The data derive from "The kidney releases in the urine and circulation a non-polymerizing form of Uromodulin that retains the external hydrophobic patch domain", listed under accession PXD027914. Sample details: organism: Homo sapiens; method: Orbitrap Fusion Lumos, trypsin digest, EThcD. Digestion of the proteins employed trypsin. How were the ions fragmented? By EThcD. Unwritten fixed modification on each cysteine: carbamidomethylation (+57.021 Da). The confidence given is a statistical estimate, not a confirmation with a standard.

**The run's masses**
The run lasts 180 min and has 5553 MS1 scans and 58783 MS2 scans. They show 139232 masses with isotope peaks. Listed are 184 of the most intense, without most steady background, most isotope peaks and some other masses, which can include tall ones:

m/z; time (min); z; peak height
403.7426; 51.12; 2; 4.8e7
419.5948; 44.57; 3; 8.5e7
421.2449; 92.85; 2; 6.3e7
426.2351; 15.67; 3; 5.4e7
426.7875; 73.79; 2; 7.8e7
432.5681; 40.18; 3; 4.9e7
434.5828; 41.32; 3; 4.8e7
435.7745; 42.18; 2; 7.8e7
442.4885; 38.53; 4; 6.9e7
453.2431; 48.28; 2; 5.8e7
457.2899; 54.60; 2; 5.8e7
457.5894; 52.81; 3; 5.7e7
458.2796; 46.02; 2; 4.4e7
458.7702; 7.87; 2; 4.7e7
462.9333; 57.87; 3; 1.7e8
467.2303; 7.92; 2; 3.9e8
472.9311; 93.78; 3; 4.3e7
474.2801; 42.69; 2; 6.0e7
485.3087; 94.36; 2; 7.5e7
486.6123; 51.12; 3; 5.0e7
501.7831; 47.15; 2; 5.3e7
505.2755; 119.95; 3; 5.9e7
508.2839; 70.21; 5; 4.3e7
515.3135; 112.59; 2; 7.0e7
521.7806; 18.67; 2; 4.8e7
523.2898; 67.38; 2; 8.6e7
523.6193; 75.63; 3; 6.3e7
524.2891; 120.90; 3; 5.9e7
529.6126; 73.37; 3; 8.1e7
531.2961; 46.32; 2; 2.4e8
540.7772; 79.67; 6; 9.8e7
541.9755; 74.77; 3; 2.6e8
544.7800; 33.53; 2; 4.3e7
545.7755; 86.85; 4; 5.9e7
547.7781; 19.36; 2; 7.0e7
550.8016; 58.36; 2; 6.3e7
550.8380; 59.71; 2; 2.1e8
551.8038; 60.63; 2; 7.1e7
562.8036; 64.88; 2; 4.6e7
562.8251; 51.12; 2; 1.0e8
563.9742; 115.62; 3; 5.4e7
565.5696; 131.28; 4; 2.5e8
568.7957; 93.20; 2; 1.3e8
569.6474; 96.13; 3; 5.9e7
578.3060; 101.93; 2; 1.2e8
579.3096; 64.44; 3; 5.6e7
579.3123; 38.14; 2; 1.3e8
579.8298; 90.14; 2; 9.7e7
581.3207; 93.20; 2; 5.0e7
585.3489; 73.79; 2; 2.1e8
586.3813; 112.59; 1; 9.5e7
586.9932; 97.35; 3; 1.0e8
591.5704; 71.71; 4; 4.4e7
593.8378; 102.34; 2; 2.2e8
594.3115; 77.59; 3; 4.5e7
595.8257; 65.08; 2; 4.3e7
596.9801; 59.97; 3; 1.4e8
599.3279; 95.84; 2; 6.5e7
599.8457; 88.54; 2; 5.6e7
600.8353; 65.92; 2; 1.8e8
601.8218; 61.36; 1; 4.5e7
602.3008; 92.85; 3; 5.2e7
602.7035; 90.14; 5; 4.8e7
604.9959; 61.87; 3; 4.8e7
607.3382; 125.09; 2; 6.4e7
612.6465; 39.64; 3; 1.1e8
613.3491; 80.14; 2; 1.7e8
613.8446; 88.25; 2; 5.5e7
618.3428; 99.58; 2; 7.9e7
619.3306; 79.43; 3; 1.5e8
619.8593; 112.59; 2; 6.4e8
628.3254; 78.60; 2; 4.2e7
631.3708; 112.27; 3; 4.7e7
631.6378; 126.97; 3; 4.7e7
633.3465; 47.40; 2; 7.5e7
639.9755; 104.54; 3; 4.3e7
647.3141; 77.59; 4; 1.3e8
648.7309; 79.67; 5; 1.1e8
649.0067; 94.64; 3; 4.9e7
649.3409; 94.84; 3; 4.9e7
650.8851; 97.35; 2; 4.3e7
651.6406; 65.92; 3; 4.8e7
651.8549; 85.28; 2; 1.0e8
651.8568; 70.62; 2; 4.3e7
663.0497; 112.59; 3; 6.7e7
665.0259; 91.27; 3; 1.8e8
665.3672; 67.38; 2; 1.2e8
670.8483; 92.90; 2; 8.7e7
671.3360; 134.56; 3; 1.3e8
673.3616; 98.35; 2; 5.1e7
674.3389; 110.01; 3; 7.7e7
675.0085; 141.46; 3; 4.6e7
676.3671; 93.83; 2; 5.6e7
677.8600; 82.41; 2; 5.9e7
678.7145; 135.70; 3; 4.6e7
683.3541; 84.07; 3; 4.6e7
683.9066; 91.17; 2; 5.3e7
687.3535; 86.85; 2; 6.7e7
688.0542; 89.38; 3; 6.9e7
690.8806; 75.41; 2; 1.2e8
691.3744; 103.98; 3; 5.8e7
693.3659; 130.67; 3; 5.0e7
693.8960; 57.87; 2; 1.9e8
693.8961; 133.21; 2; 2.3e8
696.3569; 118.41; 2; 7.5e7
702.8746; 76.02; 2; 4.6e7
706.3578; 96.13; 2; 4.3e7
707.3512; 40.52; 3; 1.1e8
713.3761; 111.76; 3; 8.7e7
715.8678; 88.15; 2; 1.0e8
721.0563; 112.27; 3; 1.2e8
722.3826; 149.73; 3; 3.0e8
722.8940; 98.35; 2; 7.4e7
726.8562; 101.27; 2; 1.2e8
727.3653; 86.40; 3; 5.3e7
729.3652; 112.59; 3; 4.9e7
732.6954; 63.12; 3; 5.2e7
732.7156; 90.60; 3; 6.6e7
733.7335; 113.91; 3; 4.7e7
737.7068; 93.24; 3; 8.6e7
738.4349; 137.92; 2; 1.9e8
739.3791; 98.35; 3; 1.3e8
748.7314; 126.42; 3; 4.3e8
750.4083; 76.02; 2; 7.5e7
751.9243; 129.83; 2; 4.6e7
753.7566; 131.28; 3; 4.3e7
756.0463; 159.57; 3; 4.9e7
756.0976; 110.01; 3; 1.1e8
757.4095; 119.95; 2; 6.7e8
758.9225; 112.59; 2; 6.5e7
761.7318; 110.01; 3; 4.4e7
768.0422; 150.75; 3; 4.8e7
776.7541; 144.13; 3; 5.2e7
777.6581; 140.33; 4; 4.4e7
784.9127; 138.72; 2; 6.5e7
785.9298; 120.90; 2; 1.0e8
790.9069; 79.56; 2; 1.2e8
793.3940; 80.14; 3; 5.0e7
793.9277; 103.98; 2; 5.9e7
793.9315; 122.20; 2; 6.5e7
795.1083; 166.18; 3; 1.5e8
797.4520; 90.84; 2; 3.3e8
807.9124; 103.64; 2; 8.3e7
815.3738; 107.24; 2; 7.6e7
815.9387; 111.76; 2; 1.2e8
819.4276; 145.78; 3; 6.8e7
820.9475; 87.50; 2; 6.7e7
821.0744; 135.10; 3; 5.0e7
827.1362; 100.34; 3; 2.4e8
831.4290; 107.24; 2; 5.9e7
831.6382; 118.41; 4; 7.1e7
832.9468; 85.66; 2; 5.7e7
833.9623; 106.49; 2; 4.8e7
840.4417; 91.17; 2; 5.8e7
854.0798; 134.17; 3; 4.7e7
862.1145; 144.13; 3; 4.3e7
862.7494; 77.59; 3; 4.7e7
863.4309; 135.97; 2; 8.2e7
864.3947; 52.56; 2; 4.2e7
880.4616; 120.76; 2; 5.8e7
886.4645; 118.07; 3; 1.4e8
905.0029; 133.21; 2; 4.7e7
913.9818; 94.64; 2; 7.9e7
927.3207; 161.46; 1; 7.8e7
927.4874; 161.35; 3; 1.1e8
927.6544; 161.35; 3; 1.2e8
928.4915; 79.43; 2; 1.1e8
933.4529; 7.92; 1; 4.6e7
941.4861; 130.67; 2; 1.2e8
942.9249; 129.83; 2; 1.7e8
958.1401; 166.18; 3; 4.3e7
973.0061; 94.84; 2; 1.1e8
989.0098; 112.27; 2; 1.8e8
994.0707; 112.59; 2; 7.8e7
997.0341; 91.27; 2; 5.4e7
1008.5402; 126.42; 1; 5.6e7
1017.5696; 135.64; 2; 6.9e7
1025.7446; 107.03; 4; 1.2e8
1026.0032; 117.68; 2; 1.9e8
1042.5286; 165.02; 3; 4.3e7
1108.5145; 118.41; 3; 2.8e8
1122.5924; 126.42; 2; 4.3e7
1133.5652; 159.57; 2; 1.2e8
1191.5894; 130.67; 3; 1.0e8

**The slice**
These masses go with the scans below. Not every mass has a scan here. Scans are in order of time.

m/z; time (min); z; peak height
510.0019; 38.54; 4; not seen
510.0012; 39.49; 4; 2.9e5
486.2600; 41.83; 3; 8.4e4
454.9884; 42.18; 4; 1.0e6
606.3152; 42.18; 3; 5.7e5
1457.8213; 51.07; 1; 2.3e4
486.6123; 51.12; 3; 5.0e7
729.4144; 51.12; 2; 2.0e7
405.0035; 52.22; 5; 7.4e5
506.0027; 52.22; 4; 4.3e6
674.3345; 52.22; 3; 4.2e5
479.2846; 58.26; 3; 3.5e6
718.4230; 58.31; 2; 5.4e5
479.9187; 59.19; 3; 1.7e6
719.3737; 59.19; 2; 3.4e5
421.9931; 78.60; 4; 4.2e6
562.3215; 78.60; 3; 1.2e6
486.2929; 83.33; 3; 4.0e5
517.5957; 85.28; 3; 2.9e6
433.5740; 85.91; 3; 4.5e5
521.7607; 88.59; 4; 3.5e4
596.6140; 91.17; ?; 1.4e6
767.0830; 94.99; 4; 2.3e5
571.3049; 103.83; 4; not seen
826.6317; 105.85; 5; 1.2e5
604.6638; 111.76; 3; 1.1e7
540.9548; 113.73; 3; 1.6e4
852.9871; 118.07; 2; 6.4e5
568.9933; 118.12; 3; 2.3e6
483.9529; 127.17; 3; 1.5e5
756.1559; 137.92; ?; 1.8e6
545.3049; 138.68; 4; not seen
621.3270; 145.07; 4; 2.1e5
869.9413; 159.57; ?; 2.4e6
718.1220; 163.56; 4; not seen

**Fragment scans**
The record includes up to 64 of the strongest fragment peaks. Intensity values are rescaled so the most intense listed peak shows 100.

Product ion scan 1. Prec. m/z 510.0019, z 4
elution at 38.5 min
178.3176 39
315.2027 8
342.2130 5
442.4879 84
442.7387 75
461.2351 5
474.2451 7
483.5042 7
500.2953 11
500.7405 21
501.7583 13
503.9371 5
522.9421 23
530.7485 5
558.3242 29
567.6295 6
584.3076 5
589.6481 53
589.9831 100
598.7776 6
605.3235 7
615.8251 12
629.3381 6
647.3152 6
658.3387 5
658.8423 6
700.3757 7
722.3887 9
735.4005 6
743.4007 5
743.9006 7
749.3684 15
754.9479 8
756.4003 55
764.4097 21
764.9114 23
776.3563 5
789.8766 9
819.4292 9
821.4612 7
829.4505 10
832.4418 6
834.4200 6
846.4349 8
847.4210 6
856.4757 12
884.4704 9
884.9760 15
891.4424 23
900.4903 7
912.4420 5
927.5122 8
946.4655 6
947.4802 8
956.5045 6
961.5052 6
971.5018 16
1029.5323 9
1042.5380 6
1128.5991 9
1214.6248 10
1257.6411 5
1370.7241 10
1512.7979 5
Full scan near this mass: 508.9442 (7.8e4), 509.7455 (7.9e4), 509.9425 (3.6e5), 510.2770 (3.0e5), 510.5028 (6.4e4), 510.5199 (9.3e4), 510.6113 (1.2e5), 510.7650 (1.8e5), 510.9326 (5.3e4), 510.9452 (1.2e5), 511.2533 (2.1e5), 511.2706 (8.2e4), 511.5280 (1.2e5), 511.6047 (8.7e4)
ID: EKANHSEVM[Oxidation]HIIGDVEGR
Probability correct: 90%
Labelled peaks: 789.88 is z14++ | 946.47 is z17++ | 598.78 is c10++ | 847.42 is c15++

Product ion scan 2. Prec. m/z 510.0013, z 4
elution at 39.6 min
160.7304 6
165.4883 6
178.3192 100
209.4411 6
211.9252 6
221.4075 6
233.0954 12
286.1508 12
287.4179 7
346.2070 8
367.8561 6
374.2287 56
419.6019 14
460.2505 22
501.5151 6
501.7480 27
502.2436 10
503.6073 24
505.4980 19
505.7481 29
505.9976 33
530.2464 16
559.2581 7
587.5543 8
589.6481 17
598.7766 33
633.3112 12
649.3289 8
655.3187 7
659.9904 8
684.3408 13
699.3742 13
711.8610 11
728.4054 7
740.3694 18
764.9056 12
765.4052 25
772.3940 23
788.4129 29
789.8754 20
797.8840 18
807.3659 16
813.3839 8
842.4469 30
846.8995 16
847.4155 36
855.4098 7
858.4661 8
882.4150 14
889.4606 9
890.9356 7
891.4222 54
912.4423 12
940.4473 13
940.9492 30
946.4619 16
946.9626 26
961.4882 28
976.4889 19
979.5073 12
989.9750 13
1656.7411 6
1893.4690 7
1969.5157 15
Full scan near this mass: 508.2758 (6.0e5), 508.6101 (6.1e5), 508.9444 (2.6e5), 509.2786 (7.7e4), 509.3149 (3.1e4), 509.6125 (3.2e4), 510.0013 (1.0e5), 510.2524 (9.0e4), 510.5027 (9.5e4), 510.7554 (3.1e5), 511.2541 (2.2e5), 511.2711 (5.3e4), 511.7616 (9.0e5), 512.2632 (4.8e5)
Same precursor as scan 1. The peaks in common include that scan's c10++, c15++, z14++ and z17++.
ID: EKANHSEVM[Oxidation]HIIGDVEGR
Probability correct: 99%
Labelled peaks: 847.42 is c15++ | 506.00 is precursor-NH3++++ M+1 | 598.78 is c10++ | 842.45 is z8 | 505.75 is precursor-NH3++++ | 946.96 is z17++ M+1 | 460.25 is y4 | 789.88 is z14++ | 505.50 is precursor-H2O++++ | 797.88 is y14++ | 740.37 is c13++ | 946.46 is z17++ | 846.90 is z15++ | 530.25 is c9++ | 882.42 is z16++ | 940.45 is c17++ | 684.34 is c6 | 979.51 is z9 | 711.86 is c12++ | 813.38 is c7 | 858.47 is y8 | 346.21 is c3 | 655.32 is c11++ | 559.26 is z5

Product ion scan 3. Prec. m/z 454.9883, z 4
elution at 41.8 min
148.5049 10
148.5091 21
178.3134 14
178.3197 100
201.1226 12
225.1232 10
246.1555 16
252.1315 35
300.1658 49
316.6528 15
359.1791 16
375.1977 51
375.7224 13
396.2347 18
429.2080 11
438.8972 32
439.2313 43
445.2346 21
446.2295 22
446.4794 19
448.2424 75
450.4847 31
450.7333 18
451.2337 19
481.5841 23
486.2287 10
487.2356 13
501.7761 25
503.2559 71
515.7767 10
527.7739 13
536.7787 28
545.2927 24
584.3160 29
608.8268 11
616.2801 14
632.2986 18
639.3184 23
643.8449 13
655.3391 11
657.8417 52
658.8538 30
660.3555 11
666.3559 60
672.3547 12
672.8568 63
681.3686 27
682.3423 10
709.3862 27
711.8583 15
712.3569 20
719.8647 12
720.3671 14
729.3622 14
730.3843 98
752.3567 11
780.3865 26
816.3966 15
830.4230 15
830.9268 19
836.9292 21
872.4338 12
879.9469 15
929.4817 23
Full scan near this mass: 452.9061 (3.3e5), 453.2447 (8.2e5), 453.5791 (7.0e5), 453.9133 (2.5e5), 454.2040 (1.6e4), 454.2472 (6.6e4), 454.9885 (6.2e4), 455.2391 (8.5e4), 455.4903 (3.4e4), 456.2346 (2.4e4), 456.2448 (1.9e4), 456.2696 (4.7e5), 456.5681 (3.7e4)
ID: QLHNEHILSLEQEAR
Probability correct: 99%
Labelled peaks: 730.38 is c12++ | 503.26 is y4 | 666.36 is c11++ | 657.84 is b11++ | 375.20 is y3 | 439.23 is b11+++ M+1 | 252.13 is y4++ | 438.90 is b11+++ | 450.48 is precursor-H2O++++ | 584.32 is b10-H2O++ | 536.78 is b9++ | 780.39 is z13++ | 501.78 is c8++ | 545.29 is c9++ | 481.58 is b12+++ | 639.32 is c5 | 929.48 is z8 | 836.93 is z14++ | 445.23 is c7++ | 712.36 is z12++ M+1 | 830.93 is c14++ M+1 | 396.23 is c3 | 632.30 is y5 | 450.73 is precursor-NH3++++ | 359.18 is z3 | 246.16 is y2 | 816.40 is z7 | 711.86 is z12++ | 830.42 is c14++ | 316.65 is y5++ | 720.37 is y12++ M+1 | 616.28 is z5 | 729.36 is z6 | 487.24 is z4 | 527.77 is b9-H2O++ | 201.12 is int LS | 719.86 is y12++ | 872.43 is b7 | 225.12 is b2-NH3 | 486.23 is y4-NH3

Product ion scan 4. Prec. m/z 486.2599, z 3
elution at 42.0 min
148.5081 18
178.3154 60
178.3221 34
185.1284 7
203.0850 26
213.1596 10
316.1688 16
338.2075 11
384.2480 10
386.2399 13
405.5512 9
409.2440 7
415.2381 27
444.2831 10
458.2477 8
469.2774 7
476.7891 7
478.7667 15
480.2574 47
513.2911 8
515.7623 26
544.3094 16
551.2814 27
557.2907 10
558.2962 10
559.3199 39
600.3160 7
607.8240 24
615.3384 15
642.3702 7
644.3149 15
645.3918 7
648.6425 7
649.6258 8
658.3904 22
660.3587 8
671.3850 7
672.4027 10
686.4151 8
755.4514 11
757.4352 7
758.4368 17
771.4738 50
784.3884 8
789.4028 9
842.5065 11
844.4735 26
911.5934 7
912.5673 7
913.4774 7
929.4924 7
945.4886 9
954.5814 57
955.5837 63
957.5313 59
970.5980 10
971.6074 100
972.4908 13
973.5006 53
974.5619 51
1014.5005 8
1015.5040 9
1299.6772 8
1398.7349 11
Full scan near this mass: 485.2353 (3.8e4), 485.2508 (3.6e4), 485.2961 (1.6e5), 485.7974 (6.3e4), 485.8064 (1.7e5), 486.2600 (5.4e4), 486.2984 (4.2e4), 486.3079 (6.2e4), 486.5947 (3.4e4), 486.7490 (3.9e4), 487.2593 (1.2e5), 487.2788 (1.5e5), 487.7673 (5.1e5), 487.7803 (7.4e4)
ID: ELLADTEGVEKPR
Probability correct: 99%
Labelled peaks: 480.26 is precursor-H2O+++ | 551.28 is y10++ | 515.76 is y9++ | 607.82 is y11++ | 338.21 is b3-H2O | 384.25 is z3 | 444.28 is c4 | 405.55 is y11+++ | 945.49 is c9 | 1015.50 is z9+H | 789.40 is c7 | 513.29 is z4 | 660.36 is c6 | 1299.68 is c12 | 458.25 is y8++ | 1014.50 is z9 | 409.24 is b4-H2O

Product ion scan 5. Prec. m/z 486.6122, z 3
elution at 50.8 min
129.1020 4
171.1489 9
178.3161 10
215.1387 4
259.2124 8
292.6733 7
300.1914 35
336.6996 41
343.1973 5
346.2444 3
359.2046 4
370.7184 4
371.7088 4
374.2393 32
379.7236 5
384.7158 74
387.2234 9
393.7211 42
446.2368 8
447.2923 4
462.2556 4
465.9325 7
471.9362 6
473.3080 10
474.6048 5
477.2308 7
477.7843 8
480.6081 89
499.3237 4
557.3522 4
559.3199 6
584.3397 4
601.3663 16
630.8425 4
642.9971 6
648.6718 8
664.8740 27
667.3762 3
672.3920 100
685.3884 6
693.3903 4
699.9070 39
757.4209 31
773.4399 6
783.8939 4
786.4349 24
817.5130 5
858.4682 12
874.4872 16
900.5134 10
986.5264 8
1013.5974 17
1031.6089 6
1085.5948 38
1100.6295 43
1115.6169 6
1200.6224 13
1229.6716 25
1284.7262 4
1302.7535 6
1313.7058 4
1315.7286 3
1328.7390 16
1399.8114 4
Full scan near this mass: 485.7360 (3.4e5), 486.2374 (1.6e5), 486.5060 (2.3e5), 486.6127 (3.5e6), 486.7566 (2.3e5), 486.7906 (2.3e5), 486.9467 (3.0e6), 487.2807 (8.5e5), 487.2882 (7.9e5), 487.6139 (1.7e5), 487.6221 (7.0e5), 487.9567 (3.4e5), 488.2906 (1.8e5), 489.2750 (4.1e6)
ID: KIDVQTTPLSEVK
Probability correct: 99%
Labelled peaks: 672.39 is y6 | 480.61 is precursor-H2O+++ | 384.72 is b7-H2O++ | 1100.63 is c10 | 393.72 is b7++ | 336.70 is y6++ | 1085.59 is z10 | 374.24 is c3 | 757.42 is z7 | 664.87 is c12++ | 1229.67 is c11 | 786.43 is b7 | 1013.60 is c9 | 1328.74 is c12 | 874.49 is y8 | 601.37 is c5 | 1200.62 is z11 | 858.47 is z8 | 473.31 is c4 | 900.51 is c8 | 387.22 is y7++ | 986.53 is z9 | 259.21 is c2 | 446.24 is z4 | 292.67 is b5++ | 559.32 is z5 | 685.39 is b6 | 773.44 is y7 | 343.20 is b6++ | 584.34 is b5 | 1313.71 is z12 | 462.26 is y4 | 129.10 is y1-H2O | 359.20 is z3 | 667.38 is b6-H2O

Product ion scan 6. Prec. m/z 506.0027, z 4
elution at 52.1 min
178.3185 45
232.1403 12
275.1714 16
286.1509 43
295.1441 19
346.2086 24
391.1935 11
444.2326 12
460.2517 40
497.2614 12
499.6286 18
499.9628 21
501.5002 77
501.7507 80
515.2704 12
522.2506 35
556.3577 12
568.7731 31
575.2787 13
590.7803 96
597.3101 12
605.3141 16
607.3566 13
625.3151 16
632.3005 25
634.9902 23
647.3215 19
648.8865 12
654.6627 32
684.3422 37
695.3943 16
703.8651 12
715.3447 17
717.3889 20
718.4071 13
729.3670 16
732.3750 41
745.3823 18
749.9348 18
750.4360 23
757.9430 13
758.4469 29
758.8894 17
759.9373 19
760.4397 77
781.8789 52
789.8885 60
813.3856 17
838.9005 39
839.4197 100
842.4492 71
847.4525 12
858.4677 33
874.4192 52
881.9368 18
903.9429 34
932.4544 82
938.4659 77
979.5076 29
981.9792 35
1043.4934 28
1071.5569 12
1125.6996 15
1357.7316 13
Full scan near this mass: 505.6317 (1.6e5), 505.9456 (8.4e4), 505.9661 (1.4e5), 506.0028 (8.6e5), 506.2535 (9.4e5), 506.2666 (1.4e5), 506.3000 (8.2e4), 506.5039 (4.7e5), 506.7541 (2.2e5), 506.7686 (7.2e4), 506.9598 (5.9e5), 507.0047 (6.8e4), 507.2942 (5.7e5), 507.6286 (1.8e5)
Against scan 2, this peptide measures about 15.99 Da lighter. Shared peaks include that scan's c3, c6, c7, y4, y8, z8 and z9. Moved by the same mass, divided by the ion's charge: scan 2's c9++ to 522.25, c10++ to 590.78, c11++ to 647.32, c12++ to 703.87, c13++ to 732.38.
ID: EKANHSEVMHIIGDVEGR
Probability correct: 99%
Labelled peaks: 839.42 is c15++ | 590.78 is c10++ | 932.45 is c17++ | 501.75 is precursor-NH3++++ | 938.47 is z17++ | 501.50 is precursor-H2O++++ | 842.45 is z8 | 789.89 is y14++ | 874.42 is z16++ | 781.88 is z14++ | 732.38 is c13++ | 460.25 is y4 | 838.90 is z15++ | 684.34 is c6 | 522.25 is c9++ | 903.94 is c16++ | 858.47 is y8 | 979.51 is z9 | 1043.49 is c9 | 632.30 is y6 | 346.21 is c3 | 647.32 is c11++ | 745.38 is y7 | 813.39 is c7 | 715.34 is b13-NH3++ | 605.31 is z11++ | 275.17 is c2 | 729.37 is z7 | 575.28 is y5 | 703.87 is c12++ | 444.23 is z4 | 597.31 is c5 | 232.14 is y2

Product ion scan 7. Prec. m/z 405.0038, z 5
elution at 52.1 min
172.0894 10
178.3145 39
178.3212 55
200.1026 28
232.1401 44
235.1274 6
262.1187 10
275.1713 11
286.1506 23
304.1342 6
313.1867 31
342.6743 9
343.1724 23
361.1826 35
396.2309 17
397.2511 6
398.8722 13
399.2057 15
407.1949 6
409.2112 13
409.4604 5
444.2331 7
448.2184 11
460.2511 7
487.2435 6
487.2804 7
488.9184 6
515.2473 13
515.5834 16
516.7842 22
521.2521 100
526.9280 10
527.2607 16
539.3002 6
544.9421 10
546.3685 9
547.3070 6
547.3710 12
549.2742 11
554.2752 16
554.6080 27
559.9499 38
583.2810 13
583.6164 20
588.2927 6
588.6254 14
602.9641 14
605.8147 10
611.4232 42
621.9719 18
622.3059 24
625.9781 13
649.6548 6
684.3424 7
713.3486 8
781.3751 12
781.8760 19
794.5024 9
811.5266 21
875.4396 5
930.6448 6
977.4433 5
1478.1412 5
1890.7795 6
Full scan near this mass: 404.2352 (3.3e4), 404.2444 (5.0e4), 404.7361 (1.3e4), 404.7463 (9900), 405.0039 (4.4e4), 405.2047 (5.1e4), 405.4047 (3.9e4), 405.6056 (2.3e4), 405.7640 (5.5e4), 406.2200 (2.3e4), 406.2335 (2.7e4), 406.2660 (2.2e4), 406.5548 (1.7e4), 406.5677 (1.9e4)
Same neutral mass as scan 6, in a different charge state and at about the same time. Shared peaks include scan 6's c2, c6, y2, y4, z4 and z14++.
ID: EKANHSEVMHIIGDVEGR
Probability correct: 99%
Labelled peaks: 521.25 is b14+++ | 232.14 is y2 | 559.95 is c15+++ | 361.18 is y3 | 554.61 is b15+++ M+1 | 622.31 is c17+++ M+1 | 343.17 is y3-H2O | 583.62 is z16+++ M+1 | 781.88 is z14++ | 621.97 is c17+++ | 554.28 is b15+++ | 527.26 is y14+++ M+1 | 588.63 is y16+++ | 602.96 is c16+++ | 583.28 is z16+++ | 625.98 is z17+++ | 781.38 is b14++ | 448.22 is b8++ | 275.17 is c2 | 172.09 is y3-H2O++ | 526.93 is y14+++ | 342.67 is c6++ | 713.35 is z13++ | 460.25 is y4 | 444.23 is z4 | 684.34 is c6 | 407.19 is c7++

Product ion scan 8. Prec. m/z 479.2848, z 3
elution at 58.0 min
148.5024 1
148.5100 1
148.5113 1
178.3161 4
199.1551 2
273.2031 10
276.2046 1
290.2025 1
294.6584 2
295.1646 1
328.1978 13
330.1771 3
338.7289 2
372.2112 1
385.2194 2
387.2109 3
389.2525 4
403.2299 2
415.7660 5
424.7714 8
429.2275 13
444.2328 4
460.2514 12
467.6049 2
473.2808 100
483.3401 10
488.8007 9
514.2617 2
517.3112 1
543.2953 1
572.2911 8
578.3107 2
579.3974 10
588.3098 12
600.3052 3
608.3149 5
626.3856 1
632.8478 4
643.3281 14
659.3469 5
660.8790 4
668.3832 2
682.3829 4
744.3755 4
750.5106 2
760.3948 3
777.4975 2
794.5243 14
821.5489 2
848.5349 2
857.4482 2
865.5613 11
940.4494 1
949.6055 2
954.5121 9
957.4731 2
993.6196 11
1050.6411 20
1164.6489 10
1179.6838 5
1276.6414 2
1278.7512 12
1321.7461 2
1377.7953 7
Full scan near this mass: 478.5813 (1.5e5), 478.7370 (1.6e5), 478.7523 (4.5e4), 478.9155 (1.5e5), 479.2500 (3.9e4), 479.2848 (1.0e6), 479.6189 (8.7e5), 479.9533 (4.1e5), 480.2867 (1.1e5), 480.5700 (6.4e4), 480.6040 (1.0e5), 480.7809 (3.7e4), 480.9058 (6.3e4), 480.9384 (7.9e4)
ID: VRLPLPTAQGEVR
Probability correct: 99%
Labelled peaks: 473.28 is precursor-H2O+++ | 1050.64 is c10 | 794.52 is c7 | 643.33 is z6 | 429.23 is y8++ | 460.25 is y4 | 588.31 is y5 | 1278.75 is c12 | 993.62 is c9 | 865.56 is c8 | 579.40 is b5 | 1164.65 is z11 | 483.34 is c4 | 273.20 is c2 | 488.80 is b9++ | 954.51 is z9 | 424.77 is b8++ | 572.29 is z5 | 415.77 is b8-H2O++ | 659.35 is y6 | 1179.68 is c11 | 744.38 is z7 | 660.88 is z12++ | 444.23 is z4 | 389.25 is b7++ | 760.39 is y7 | 387.21 is z3 | 330.18 is y6++ | 338.73 is b6++ | 857.45 is y8 | 294.66 is y5++ | 385.22 is y3-H2O | 777.50 is b7 | 403.23 is y3 | 848.53 is b8 | 290.20 is b5++ | 517.31 is b10++

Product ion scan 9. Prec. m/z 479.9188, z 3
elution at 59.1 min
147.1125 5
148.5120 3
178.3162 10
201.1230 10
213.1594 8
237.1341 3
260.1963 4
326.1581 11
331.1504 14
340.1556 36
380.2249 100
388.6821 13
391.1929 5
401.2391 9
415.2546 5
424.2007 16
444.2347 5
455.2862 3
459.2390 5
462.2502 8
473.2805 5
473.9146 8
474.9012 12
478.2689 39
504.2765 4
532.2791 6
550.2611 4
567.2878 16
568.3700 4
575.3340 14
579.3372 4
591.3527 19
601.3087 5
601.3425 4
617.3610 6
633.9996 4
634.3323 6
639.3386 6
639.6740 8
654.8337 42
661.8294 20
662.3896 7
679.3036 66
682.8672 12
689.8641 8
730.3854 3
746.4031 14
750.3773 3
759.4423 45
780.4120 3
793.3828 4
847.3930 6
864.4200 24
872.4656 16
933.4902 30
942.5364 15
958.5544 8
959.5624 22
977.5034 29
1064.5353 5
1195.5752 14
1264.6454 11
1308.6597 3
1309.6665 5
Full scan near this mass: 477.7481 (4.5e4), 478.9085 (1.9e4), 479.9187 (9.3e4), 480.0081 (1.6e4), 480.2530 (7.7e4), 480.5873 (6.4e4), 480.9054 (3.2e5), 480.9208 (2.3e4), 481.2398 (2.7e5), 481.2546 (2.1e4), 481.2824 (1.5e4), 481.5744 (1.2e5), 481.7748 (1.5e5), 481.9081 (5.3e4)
ID: VHPDTEPALSMLK
Probability correct: 98%
Labelled peaks: 380.22 is y7++ | 679.30 is b6 | 759.44 is y7 | 654.83 is c12++ | 478.27 is y4 | 340.16 is b6++ | 977.50 is c9 | 864.42 is c8 | 661.83 is z12++ | 591.35 is y5 | 424.20 is b8++ | 567.29 is c5 | 872.47 is z8 | 575.33 is z5 | 331.15 is b6-H2O++ | 1195.58 is c11 | 388.68 is b7++ | 201.12 is int LS | 473.91 is precursor-H2O+++ | 462.25 is z4 | 662.39 is y6 | 847.39 is b8 | 1064.54 is c10 | 147.11 is y1 | 1309.67 is c12 M+1 | 601.31 is y11++ | 550.26 is b5 | 793.38 is c7 | 260.20 is y2 | 237.13 is b2 | 1308.66 is c12

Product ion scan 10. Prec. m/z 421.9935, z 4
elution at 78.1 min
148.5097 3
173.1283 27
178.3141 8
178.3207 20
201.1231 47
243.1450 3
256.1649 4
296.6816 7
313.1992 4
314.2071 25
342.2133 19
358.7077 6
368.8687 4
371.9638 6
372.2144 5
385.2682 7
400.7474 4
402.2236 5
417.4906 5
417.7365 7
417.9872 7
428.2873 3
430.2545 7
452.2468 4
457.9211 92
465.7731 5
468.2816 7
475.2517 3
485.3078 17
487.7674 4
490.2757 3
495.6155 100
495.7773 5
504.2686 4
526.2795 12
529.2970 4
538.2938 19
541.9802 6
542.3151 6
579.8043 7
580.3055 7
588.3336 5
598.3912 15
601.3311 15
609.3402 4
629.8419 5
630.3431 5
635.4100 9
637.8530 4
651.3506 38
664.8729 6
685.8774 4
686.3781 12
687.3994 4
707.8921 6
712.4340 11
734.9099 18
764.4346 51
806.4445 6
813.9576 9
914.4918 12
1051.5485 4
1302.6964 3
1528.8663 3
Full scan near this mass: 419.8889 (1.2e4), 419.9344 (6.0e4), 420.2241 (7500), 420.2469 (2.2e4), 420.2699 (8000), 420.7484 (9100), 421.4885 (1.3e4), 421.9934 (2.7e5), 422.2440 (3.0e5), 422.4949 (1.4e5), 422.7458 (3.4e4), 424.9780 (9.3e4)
ID: TVIPGLNDSHLHLIR
Probability correct: 99%
Labelled peaks: 495.62 is y13+++ | 457.92 is y12+++ | 764.43 is c14++ | 201.12 is b2 | 651.35 is c12++ | 173.13 is a2 | 314.21 is b3 | 734.91 is z13++ | 485.31 is c5 | 598.39 is c6 | 601.33 is z10++ | 526.28 is c10++ | 686.38 is y12++ | 914.49 is c9 | 712.43 is c7 | 635.41 is z5 | 417.99 is precursor-NH3++++ M+1 | 417.74 is precursor-NH3++++ | 468.28 is b5 | 430.25 is z7++ | 385.27 is z3 | 371.96 is y13++++ | 707.89 is c13++ | 630.34 is z11++ M+1 | 495.78 is y8++ | 417.49 is precursor-H2O++++ | 372.21 is y13++++ M+1 | 629.84 is z11++ | 637.85 is y11++ | 1051.55 is c10 | 609.34 is y10++ | 487.77 is z8++ | 368.87 is y9+++ | 428.29 is c4 | 490.28 is z13+++

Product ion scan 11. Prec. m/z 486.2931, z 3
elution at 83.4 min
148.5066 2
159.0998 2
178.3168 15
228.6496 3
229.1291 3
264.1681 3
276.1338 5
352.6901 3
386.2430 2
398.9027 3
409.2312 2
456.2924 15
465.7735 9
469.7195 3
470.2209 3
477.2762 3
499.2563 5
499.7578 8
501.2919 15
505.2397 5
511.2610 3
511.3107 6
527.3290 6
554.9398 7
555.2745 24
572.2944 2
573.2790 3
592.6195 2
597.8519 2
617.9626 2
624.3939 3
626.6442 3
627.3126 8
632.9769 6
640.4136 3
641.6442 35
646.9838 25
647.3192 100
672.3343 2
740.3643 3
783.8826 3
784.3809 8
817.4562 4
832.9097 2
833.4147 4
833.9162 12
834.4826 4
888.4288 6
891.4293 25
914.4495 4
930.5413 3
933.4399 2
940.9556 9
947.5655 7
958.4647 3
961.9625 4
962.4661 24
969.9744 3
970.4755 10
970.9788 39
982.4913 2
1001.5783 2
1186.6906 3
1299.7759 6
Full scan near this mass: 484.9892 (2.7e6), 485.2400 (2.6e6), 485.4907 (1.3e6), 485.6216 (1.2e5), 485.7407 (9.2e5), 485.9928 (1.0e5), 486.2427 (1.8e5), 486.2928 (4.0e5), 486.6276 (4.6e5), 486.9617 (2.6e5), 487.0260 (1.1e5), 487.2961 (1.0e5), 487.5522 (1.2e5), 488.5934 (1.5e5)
ID: TAHPSLPLLAPALR
Probability correct: 99%
Labelled peaks: 501.29 is b10++ | 456.29 is y4 | 465.77 is b9++ | 947.57 is c9 | 1299.78 is c13 | 527.33 is y5 | 511.31 is z5 | 817.46 is b8 | 834.48 is c8 | 511.26 is c5 | 640.41 is y6 | 1186.69 is c12 | 930.54 is b9 | 228.65 is y4++ | 352.69 is b7++ | 264.17 is y5++ | 624.39 is z6 | 1001.58 is b10 | 409.23 is b8++ | 159.10 is z1

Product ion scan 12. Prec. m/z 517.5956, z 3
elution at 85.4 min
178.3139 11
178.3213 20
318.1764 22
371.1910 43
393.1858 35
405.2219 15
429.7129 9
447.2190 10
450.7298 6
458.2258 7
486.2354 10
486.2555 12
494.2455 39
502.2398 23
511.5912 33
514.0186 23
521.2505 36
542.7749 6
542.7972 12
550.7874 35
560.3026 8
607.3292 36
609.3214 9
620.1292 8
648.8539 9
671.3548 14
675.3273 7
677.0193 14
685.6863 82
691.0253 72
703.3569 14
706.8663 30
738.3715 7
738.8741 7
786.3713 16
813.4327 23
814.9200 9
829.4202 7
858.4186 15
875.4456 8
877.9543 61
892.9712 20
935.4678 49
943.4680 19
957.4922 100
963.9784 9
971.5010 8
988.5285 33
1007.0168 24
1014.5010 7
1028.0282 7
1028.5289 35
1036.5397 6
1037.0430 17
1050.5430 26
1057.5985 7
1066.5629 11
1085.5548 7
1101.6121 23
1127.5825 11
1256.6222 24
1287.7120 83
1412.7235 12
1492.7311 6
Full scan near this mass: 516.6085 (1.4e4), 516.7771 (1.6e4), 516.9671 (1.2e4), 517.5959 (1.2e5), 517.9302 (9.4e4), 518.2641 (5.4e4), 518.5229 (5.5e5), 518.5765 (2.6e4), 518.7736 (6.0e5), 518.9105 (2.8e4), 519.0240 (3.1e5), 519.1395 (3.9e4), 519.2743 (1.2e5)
ID: EAFHDLVNALERH
Probability correct: 99%
Labelled peaks: 607.33 is y5-H2O | 511.59 is precursor-H2O+++ | 706.87 is c12++ | 1050.54 is z9 | 1256.62 is c11 | 502.24 is c4 | 943.47 is c8 | 703.36 is z12++ | 1412.72 is c12 | 1066.56 is y9 | 1127.58 is c10 | 609.32 is z5 | 829.42 is c7 | 1014.50 is c9

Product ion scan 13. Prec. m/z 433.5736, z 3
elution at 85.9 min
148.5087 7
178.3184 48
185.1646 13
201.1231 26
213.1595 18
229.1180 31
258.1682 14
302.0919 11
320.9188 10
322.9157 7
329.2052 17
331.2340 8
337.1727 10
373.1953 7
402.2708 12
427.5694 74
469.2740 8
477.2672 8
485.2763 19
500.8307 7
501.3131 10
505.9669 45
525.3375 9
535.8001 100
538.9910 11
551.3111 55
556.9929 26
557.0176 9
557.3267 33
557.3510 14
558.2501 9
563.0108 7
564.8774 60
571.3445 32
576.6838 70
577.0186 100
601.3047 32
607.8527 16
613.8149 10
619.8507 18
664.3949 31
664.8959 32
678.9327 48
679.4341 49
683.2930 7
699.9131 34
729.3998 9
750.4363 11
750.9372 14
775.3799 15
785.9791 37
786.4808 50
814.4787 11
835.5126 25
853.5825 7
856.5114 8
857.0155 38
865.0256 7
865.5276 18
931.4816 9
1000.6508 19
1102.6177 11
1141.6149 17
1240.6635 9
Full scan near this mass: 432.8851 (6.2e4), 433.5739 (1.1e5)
ID: DLTEALDRLPR
Probability correct: 98%
Labelled peaks: 535.80 is y9++ | 427.57 is precursor-H2O+++ | 229.12 is b2 | 201.12 is a2 | 485.28 is y8++ | 1141.61 is c10 | 775.38 is c7 | 525.34 is z4 | 931.48 is c8 | 477.27 is z8++

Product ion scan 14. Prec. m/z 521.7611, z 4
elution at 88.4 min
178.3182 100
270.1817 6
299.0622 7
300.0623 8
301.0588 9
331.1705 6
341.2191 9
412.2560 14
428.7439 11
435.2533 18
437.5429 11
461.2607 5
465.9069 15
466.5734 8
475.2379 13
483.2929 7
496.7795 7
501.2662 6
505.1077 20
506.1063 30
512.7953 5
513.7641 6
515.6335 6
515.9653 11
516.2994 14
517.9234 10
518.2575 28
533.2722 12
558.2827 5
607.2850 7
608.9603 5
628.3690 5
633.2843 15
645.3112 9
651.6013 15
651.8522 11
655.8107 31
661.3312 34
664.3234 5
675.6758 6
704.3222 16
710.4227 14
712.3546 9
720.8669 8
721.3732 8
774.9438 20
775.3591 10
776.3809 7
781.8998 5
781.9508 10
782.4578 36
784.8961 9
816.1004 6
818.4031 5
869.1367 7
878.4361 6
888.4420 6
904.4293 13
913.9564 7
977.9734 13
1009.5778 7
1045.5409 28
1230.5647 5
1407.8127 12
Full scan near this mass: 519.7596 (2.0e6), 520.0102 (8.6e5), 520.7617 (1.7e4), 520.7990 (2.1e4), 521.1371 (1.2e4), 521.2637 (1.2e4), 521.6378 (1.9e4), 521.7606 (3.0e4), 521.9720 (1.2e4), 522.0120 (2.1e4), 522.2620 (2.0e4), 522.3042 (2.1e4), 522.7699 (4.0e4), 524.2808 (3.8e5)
ID: LFDGLRHDSGDPIQWAEK
Probability correct: 99%
Labelled peaks: 661.33 is y5 | 655.81 is b12++ | 518.26 is z4+H | 977.97 is c17++ | 904.43 is z16++ | 475.24 is b13+++ | 533.27 is y4 | 437.54 is b12+++ | 428.74 is c7++ | 517.92 is b14+++ | 645.31 is z5 | 712.35 is b13++ | 784.90 is c14++ | 721.37 is c13++ M+1 | 720.87 is c13++ | 607.29 is b11++ | 776.38 is b14++ | 331.17 is z3 | 558.28 is c10++ | 664.32 is c12++ | 818.40 is z14++ | 1230.56 is z11+H

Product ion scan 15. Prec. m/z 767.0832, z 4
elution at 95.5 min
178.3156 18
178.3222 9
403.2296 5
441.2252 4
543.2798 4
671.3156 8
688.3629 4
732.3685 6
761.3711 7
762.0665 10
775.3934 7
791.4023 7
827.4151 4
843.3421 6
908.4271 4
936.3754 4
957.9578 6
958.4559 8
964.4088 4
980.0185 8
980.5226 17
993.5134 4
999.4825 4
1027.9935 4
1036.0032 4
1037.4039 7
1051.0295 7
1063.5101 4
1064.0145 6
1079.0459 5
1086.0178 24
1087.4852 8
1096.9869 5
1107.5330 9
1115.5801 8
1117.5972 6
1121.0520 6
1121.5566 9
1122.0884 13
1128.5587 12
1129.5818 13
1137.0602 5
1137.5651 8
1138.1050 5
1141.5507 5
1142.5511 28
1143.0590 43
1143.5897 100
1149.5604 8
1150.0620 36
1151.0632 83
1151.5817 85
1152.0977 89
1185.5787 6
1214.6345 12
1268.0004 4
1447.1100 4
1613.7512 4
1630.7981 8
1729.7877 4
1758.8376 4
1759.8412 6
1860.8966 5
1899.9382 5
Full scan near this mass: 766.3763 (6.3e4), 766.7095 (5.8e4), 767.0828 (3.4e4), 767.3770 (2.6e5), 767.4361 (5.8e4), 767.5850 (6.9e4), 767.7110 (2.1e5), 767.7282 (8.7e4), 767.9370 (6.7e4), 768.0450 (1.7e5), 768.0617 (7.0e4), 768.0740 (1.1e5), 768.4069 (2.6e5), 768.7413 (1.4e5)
ID: GTNPDNEEEEMERHADDSEPFSALAFK
Probability correct: 60%
Close rivals: other (confidence 40%)
Labelled peaks: 1037.40 is c18++ | 843.34 is c14++ | 1096.99 is z19++ | 964.41 is z25+++ | 993.51 is z9 | 936.38 is c16++

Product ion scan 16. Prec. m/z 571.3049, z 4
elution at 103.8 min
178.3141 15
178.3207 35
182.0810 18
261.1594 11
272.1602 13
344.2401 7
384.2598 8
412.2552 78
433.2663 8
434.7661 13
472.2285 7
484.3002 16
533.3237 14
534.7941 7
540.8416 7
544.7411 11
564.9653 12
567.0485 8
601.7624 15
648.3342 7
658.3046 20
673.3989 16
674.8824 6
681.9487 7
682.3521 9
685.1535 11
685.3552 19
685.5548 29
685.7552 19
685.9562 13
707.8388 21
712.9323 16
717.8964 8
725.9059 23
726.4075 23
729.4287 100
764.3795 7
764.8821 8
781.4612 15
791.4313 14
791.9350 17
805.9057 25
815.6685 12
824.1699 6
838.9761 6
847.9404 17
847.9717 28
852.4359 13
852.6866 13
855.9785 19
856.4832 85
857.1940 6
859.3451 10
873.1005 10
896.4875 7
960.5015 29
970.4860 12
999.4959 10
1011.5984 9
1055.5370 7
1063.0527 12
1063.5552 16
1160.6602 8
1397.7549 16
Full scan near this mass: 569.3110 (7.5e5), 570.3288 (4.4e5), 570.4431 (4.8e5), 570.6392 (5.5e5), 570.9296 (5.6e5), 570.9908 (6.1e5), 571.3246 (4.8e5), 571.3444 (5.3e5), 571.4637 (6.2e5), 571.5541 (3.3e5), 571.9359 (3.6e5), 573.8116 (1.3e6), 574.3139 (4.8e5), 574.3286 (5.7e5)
ID: RIGTLDVIVLNGVGHDDFADR
Probability correct: 99%
Labelled peaks: 805.91 is z15++ | 707.84 is y13++ | 658.30 is y12++ | 1063.56 is y20++ | 484.30 is b9++ | 673.40 is c6 | 712.93 is c14++ | 601.76 is y11++ | 781.46 is c15++ | 272.16 is int IGT | 434.77 is b8++ | 970.49 is z18++ | 1063.05 is c20++ | 544.74 is y10++ | 859.35 is z7 | 567.05 is precursor-NH3++++ | 764.88 is y14++ M+1 | 896.49 is c17++ | 764.38 is y14++ | 344.24 is c3 | 472.23 is y13+++ | 540.84 is b10++ | 1055.54 is z20++ | 838.98 is c16++

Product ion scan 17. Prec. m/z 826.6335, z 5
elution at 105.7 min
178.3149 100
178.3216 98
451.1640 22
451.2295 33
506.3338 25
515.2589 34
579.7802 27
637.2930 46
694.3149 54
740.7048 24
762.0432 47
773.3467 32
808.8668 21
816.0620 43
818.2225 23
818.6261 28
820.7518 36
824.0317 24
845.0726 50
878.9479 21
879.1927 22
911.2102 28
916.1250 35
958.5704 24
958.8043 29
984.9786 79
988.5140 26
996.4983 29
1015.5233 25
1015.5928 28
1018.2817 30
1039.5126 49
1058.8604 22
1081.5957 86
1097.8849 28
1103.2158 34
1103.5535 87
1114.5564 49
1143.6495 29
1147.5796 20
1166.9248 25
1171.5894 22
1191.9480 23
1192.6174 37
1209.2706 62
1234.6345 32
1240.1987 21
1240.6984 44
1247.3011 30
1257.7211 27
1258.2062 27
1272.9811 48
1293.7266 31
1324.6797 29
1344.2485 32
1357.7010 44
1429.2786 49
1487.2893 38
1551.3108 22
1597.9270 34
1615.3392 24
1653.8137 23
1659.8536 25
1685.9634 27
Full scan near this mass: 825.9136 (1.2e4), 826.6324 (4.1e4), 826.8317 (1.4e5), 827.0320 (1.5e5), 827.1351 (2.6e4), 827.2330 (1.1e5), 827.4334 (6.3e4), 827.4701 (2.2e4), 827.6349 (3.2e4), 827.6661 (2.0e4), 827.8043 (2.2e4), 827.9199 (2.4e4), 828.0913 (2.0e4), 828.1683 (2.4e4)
ID: YLVLQGVAPGQLELVSYGKERPVATGNDEQSWAQNRR
Probability correct: 99%
Labelled peaks: 1081.60 is c20++ | 984.98 is z17++ | 694.31 is z11++ | 845.07 is z22+++ | 1429.28 is c27++ | 637.29 is z10++ | 1240.70 is b23-H2O++ M+1 | 816.06 is z21+++ | 1597.93 is c15 | 515.26 is z8++ | 451.23 is z7++ | 1234.63 is c34+++ | 773.35 is z13++ | 958.80 is z25+++ | 1324.68 is c36+++ | 1143.65 is c11 | 996.50 is z26+++ | 1015.59 is c10 | 579.78 is z9++ | 506.33 is c4 | 958.57 is c9 | 1615.34 is c30++ | 1191.95 is c33+++ | 1551.31 is c29++ | 1171.59 is y32+++ | 808.87 is z14++ | 1240.20 is b23-H2O++

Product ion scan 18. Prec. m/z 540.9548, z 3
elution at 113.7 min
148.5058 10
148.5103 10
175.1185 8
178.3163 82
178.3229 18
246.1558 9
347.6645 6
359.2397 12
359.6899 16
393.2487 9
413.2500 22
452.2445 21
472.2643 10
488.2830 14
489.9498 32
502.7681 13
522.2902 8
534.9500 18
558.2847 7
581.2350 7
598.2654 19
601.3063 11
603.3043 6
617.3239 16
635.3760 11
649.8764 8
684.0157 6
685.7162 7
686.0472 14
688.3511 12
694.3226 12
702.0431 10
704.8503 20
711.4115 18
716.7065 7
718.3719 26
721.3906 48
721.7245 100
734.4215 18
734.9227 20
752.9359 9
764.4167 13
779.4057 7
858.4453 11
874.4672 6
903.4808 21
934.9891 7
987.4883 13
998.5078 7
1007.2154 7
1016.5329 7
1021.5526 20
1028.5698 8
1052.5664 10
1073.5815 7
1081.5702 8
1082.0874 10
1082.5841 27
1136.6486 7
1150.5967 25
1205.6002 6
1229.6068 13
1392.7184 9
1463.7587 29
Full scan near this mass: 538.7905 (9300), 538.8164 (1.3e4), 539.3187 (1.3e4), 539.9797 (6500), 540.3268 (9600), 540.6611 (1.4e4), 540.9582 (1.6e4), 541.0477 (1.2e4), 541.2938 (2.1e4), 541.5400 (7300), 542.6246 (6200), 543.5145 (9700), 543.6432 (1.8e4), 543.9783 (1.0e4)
ID: VLYEIEGVTEELAR
Probability correct: 99%
Labelled peaks: 1463.76 is c13 | 718.37 is y6 | 1150.60 is c10 | 903.48 is b8 | 1021.55 is c9 | 704.85 is y12++ | 534.95 is precursor-H2O+++ | 617.32 is y5 | 359.69 is y6++ | 488.28 is y4 | 764.42 is c6 | 1229.61 is z11 | 987.49 is z9 | 359.24 is y3 | 601.31 is z5 | 635.38 is c5 | 858.45 is z8 | 472.26 is z4 | 393.25 is c3 | 1392.72 is c12 | 246.16 is y2 | 522.29 is c4 | 175.12 is y1 | 874.47 is y8

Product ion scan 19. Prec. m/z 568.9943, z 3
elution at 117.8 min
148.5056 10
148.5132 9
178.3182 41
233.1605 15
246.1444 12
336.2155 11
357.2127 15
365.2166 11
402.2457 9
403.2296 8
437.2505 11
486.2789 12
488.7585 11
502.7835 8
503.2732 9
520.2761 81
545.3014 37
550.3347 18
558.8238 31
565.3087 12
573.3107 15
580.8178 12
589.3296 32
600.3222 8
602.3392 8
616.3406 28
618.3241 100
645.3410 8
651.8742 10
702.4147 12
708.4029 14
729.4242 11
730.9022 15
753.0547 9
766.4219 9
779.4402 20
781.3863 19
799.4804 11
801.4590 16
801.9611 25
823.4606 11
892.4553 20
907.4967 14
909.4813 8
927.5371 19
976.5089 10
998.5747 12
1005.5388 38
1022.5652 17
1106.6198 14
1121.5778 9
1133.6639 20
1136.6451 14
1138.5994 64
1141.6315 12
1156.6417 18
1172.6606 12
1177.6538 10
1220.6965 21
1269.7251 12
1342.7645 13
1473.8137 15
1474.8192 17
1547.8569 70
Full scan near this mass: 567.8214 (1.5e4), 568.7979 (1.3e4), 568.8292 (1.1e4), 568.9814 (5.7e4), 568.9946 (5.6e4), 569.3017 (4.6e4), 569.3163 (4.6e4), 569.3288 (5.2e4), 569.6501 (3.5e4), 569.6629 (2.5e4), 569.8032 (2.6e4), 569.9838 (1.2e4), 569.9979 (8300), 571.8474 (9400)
ID: SKFGLSAAQLLSVVER
Probability correct: 99%
Labelled peaks: 589.33 is y5 | 558.82 is b11++ | 801.96 is z15++ M+1 | 1220.70 is c12 | 779.44 is c8 | 1133.66 is c11 | 927.54 is z8 | 550.33 is c5 | 1156.64 is z11 | 1474.82 is z14+H | 801.46 is z15++ | 1473.81 is z14 | 233.16 is c2 | 573.31 is z5 | 708.40 is c7 | 907.50 is c9 | 1342.76 is y13 | 486.28 is z4 | 702.41 is y6 | 1172.66 is y11 | 1269.73 is z12 | 998.57 is z9 | 799.48 is z7 | 437.25 is c4 | 651.87 is b13++ | 602.34 is b12++ | 403.23 is y3

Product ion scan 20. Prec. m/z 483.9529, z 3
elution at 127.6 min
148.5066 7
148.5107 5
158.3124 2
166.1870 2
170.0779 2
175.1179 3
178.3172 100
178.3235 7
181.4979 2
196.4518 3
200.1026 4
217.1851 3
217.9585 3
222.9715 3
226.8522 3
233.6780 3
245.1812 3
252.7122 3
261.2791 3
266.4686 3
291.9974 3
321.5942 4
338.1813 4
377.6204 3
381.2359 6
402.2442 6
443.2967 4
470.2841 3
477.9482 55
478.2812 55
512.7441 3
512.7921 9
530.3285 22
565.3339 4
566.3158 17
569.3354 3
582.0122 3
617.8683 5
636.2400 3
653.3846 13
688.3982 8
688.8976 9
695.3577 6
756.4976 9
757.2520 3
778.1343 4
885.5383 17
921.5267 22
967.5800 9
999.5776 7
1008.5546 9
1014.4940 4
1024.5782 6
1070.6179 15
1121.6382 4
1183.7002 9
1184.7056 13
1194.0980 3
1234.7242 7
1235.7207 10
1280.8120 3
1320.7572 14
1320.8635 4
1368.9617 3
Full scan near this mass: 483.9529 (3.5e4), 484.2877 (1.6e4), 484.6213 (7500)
ID: QALLSLLENALHK
Probability correct: 99%
Labelled peaks: 478.28 is precursor-H2O+++ M+1 | 477.95 is precursor-H2O+++ | 921.53 is z8 | 530.33 is c5 | 566.32 is z5 | 885.54 is c8 | 1070.62 is c10 | 1320.76 is c12 | 653.38 is z12++ | 1235.72 is z11 M+1 | 1008.55 is z9 | 512.79 is y9++ | 756.50 is c7 | 1183.70 is c11 | 1234.72 is z11 | 999.58 is c9 | 695.36 is z6 | 381.24 is z3 | 1024.58 is y9 | 617.87 is z11++ | 443.30 is c4 | 200.10 is b2 | 1121.64 is z10 | 569.34 is y10++

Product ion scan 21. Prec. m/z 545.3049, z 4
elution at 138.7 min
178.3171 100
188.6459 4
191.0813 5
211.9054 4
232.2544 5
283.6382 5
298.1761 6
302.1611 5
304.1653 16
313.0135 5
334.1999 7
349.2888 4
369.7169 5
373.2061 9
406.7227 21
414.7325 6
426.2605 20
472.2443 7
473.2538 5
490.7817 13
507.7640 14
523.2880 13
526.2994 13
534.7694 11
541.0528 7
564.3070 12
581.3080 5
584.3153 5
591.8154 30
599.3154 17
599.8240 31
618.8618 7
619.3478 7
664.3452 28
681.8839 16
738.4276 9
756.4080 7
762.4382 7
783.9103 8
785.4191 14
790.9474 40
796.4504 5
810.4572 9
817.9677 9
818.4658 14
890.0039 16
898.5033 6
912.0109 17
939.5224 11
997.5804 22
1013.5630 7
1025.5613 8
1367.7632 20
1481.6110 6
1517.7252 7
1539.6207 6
ID: HFVVLAALEALADRGEIEPK
Probability correct: 99%
Labelled peaks: 790.95 is c15++ | 599.82 is y11++ | 591.82 is z11++ | 664.35 is y12++ | 997.58 is c9 | 406.72 is z7++ | 426.26 is b8++ | 1367.76 is c13 | 599.32 is z5 | 912.01 is c17++ | 507.76 is y9++ | 526.30 is b10++ | 490.78 is b9++ | 564.31 is y10++ | 939.52 is z18++ | 738.43 is b7 | 373.21 is y3 | 783.91 is z15++ | 334.20 is b6++ | 472.24 is y8++ | 762.44 is c14++ | 756.41 is y14++ | 414.73 is y7++ | 369.72 is b7++ | 302.16 is c2

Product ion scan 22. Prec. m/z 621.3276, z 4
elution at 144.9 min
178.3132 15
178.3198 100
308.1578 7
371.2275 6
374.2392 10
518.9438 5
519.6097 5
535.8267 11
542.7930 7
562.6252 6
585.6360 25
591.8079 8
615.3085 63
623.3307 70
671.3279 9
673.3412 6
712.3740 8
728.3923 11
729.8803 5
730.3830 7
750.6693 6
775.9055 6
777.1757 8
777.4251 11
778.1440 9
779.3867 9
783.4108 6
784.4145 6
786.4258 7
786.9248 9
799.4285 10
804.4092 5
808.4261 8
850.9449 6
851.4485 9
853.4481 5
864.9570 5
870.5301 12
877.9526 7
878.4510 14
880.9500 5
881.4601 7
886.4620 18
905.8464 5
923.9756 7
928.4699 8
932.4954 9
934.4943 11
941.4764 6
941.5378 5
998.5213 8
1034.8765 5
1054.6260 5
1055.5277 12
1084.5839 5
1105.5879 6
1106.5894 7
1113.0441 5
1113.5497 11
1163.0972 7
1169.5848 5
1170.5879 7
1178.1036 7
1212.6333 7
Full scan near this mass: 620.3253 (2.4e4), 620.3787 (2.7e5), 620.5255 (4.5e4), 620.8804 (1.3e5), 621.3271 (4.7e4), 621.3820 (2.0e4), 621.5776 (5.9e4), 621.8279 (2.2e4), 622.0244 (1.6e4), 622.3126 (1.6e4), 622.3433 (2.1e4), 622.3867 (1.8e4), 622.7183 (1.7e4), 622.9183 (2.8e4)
ID: KLDDLHSADVAYILEALPLDDR
Probability correct: 99%
Labelled peaks: 623.33 is b17+++ | 615.31 is y5 | 585.64 is b16+++ | 886.46 is c16++ | 878.45 is b16++ M+1 | 1055.53 is z19++ | 1113.55 is z20++ M+1 | 934.49 is b17++ | 728.39 is y6 | 799.43 is y7 | 374.24 is c3 | 786.92 is c14++ M+1 | 851.45 is c15++ M+1 | 712.37 is z6 | 928.47 is y8 | 591.81 is c11++ | 1163.10 is c21++ | 877.95 is b16++ | 786.43 is c14++ | 730.38 is c13++ M+1 | 308.16 is y5++ | 784.41 is z7+H | 941.48 is z17++ | 783.41 is z7 | 850.94 is c15++ | 673.34 is c12++ | 1105.59 is c20++ | 1169.58 is z21++ | 729.88 is c13++ | 518.94 is b14+++ | 1113.04 is z20++ | 880.95 is y16++

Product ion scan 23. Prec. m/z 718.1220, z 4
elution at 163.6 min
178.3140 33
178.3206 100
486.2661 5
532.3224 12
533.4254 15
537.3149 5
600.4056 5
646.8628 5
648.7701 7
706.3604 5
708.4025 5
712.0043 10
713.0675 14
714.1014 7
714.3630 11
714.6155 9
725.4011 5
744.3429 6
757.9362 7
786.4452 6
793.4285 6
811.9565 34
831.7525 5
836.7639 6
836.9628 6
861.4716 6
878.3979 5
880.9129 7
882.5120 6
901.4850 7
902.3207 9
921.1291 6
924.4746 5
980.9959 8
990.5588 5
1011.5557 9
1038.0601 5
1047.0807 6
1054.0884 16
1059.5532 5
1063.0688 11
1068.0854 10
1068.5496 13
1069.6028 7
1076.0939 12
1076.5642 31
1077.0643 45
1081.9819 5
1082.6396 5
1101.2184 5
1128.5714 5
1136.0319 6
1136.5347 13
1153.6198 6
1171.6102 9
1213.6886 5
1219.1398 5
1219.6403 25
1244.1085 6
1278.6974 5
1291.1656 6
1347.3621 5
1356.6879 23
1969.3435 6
ID: LLAATIEFLHTATLLHDDVVDMSGMR
Probability correct: 85%
Close rivals: other (confidence 15%)
Labelled peaks: 1356.69 is c25++ | 1136.53 is z20++ M+1 | 880.91 is y16++ | 1153.62 is c21++ | 1291.17 is c24++ | 1136.03 is z20++ | 1038.06 is b19++ | 1219.14 is c22++ | 725.40 is b20+++ | 878.40 is z8 | 600.41 is c6

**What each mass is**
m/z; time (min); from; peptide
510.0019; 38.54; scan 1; EKANHSEVM[Oxidation]HIIGDVEGR
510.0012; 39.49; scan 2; EKANHSEVM[Oxidation]HIIGDVEGR
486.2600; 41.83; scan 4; ELLADTEGVEKPR
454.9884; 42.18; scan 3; QLHNEHILSLEQEAR
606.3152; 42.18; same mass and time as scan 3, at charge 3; QLHNEHILSLEQEAR
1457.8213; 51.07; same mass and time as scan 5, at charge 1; KIDVQTTPLSEVK
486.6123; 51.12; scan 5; KIDVQTTPLSEVK
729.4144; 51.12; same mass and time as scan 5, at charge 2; KIDVQTTPLSEVK
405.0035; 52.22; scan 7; EKANHSEVMHIIGDVEGR
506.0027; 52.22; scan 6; EKANHSEVMHIIGDVEGR
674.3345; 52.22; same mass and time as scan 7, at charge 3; EKANHSEVMHIIGDVEGR
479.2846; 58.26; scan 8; VRLPLPTAQGEVR
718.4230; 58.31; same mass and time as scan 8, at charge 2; VRLPLPTAQGEVR
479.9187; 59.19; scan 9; VHPDTEPALSMLK
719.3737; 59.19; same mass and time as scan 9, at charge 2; VHPDTEPALSMLK
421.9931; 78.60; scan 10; TVIPGLNDSHLHLIR
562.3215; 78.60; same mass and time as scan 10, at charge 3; TVIPGLNDSHLHLIR
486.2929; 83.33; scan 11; TAHPSLPLLAPALR
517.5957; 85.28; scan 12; EAFHDLVNALERH
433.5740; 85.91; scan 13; DLTEALDRLPR
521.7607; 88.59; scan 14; LFDGLRHDSGDPIQWAEK
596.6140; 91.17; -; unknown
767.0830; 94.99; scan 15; GTNPDNEEEEMERHADDSEPFSALAFK (uncertain)
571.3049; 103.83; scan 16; RIGTLDVIVLNGVGHDDFADR
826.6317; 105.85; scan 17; YLVLQGVAPGQLELVSYGKERPVATGNDEQSWAQNRR
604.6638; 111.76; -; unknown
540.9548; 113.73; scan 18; VLYEIEGVTEELAR
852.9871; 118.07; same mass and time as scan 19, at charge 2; SKFGLSAAQLLSVVER
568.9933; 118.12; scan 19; SKFGLSAAQLLSVVER
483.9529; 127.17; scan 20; QALLSLLENALHK
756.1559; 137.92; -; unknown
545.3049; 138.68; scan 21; HFVVLAALEALADRGEIEPK
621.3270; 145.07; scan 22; KLDDLHSADVAYILEALPLDDR
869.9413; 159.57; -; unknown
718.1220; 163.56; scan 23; LLAATIEFLHTATLLHDDVVDMSGMR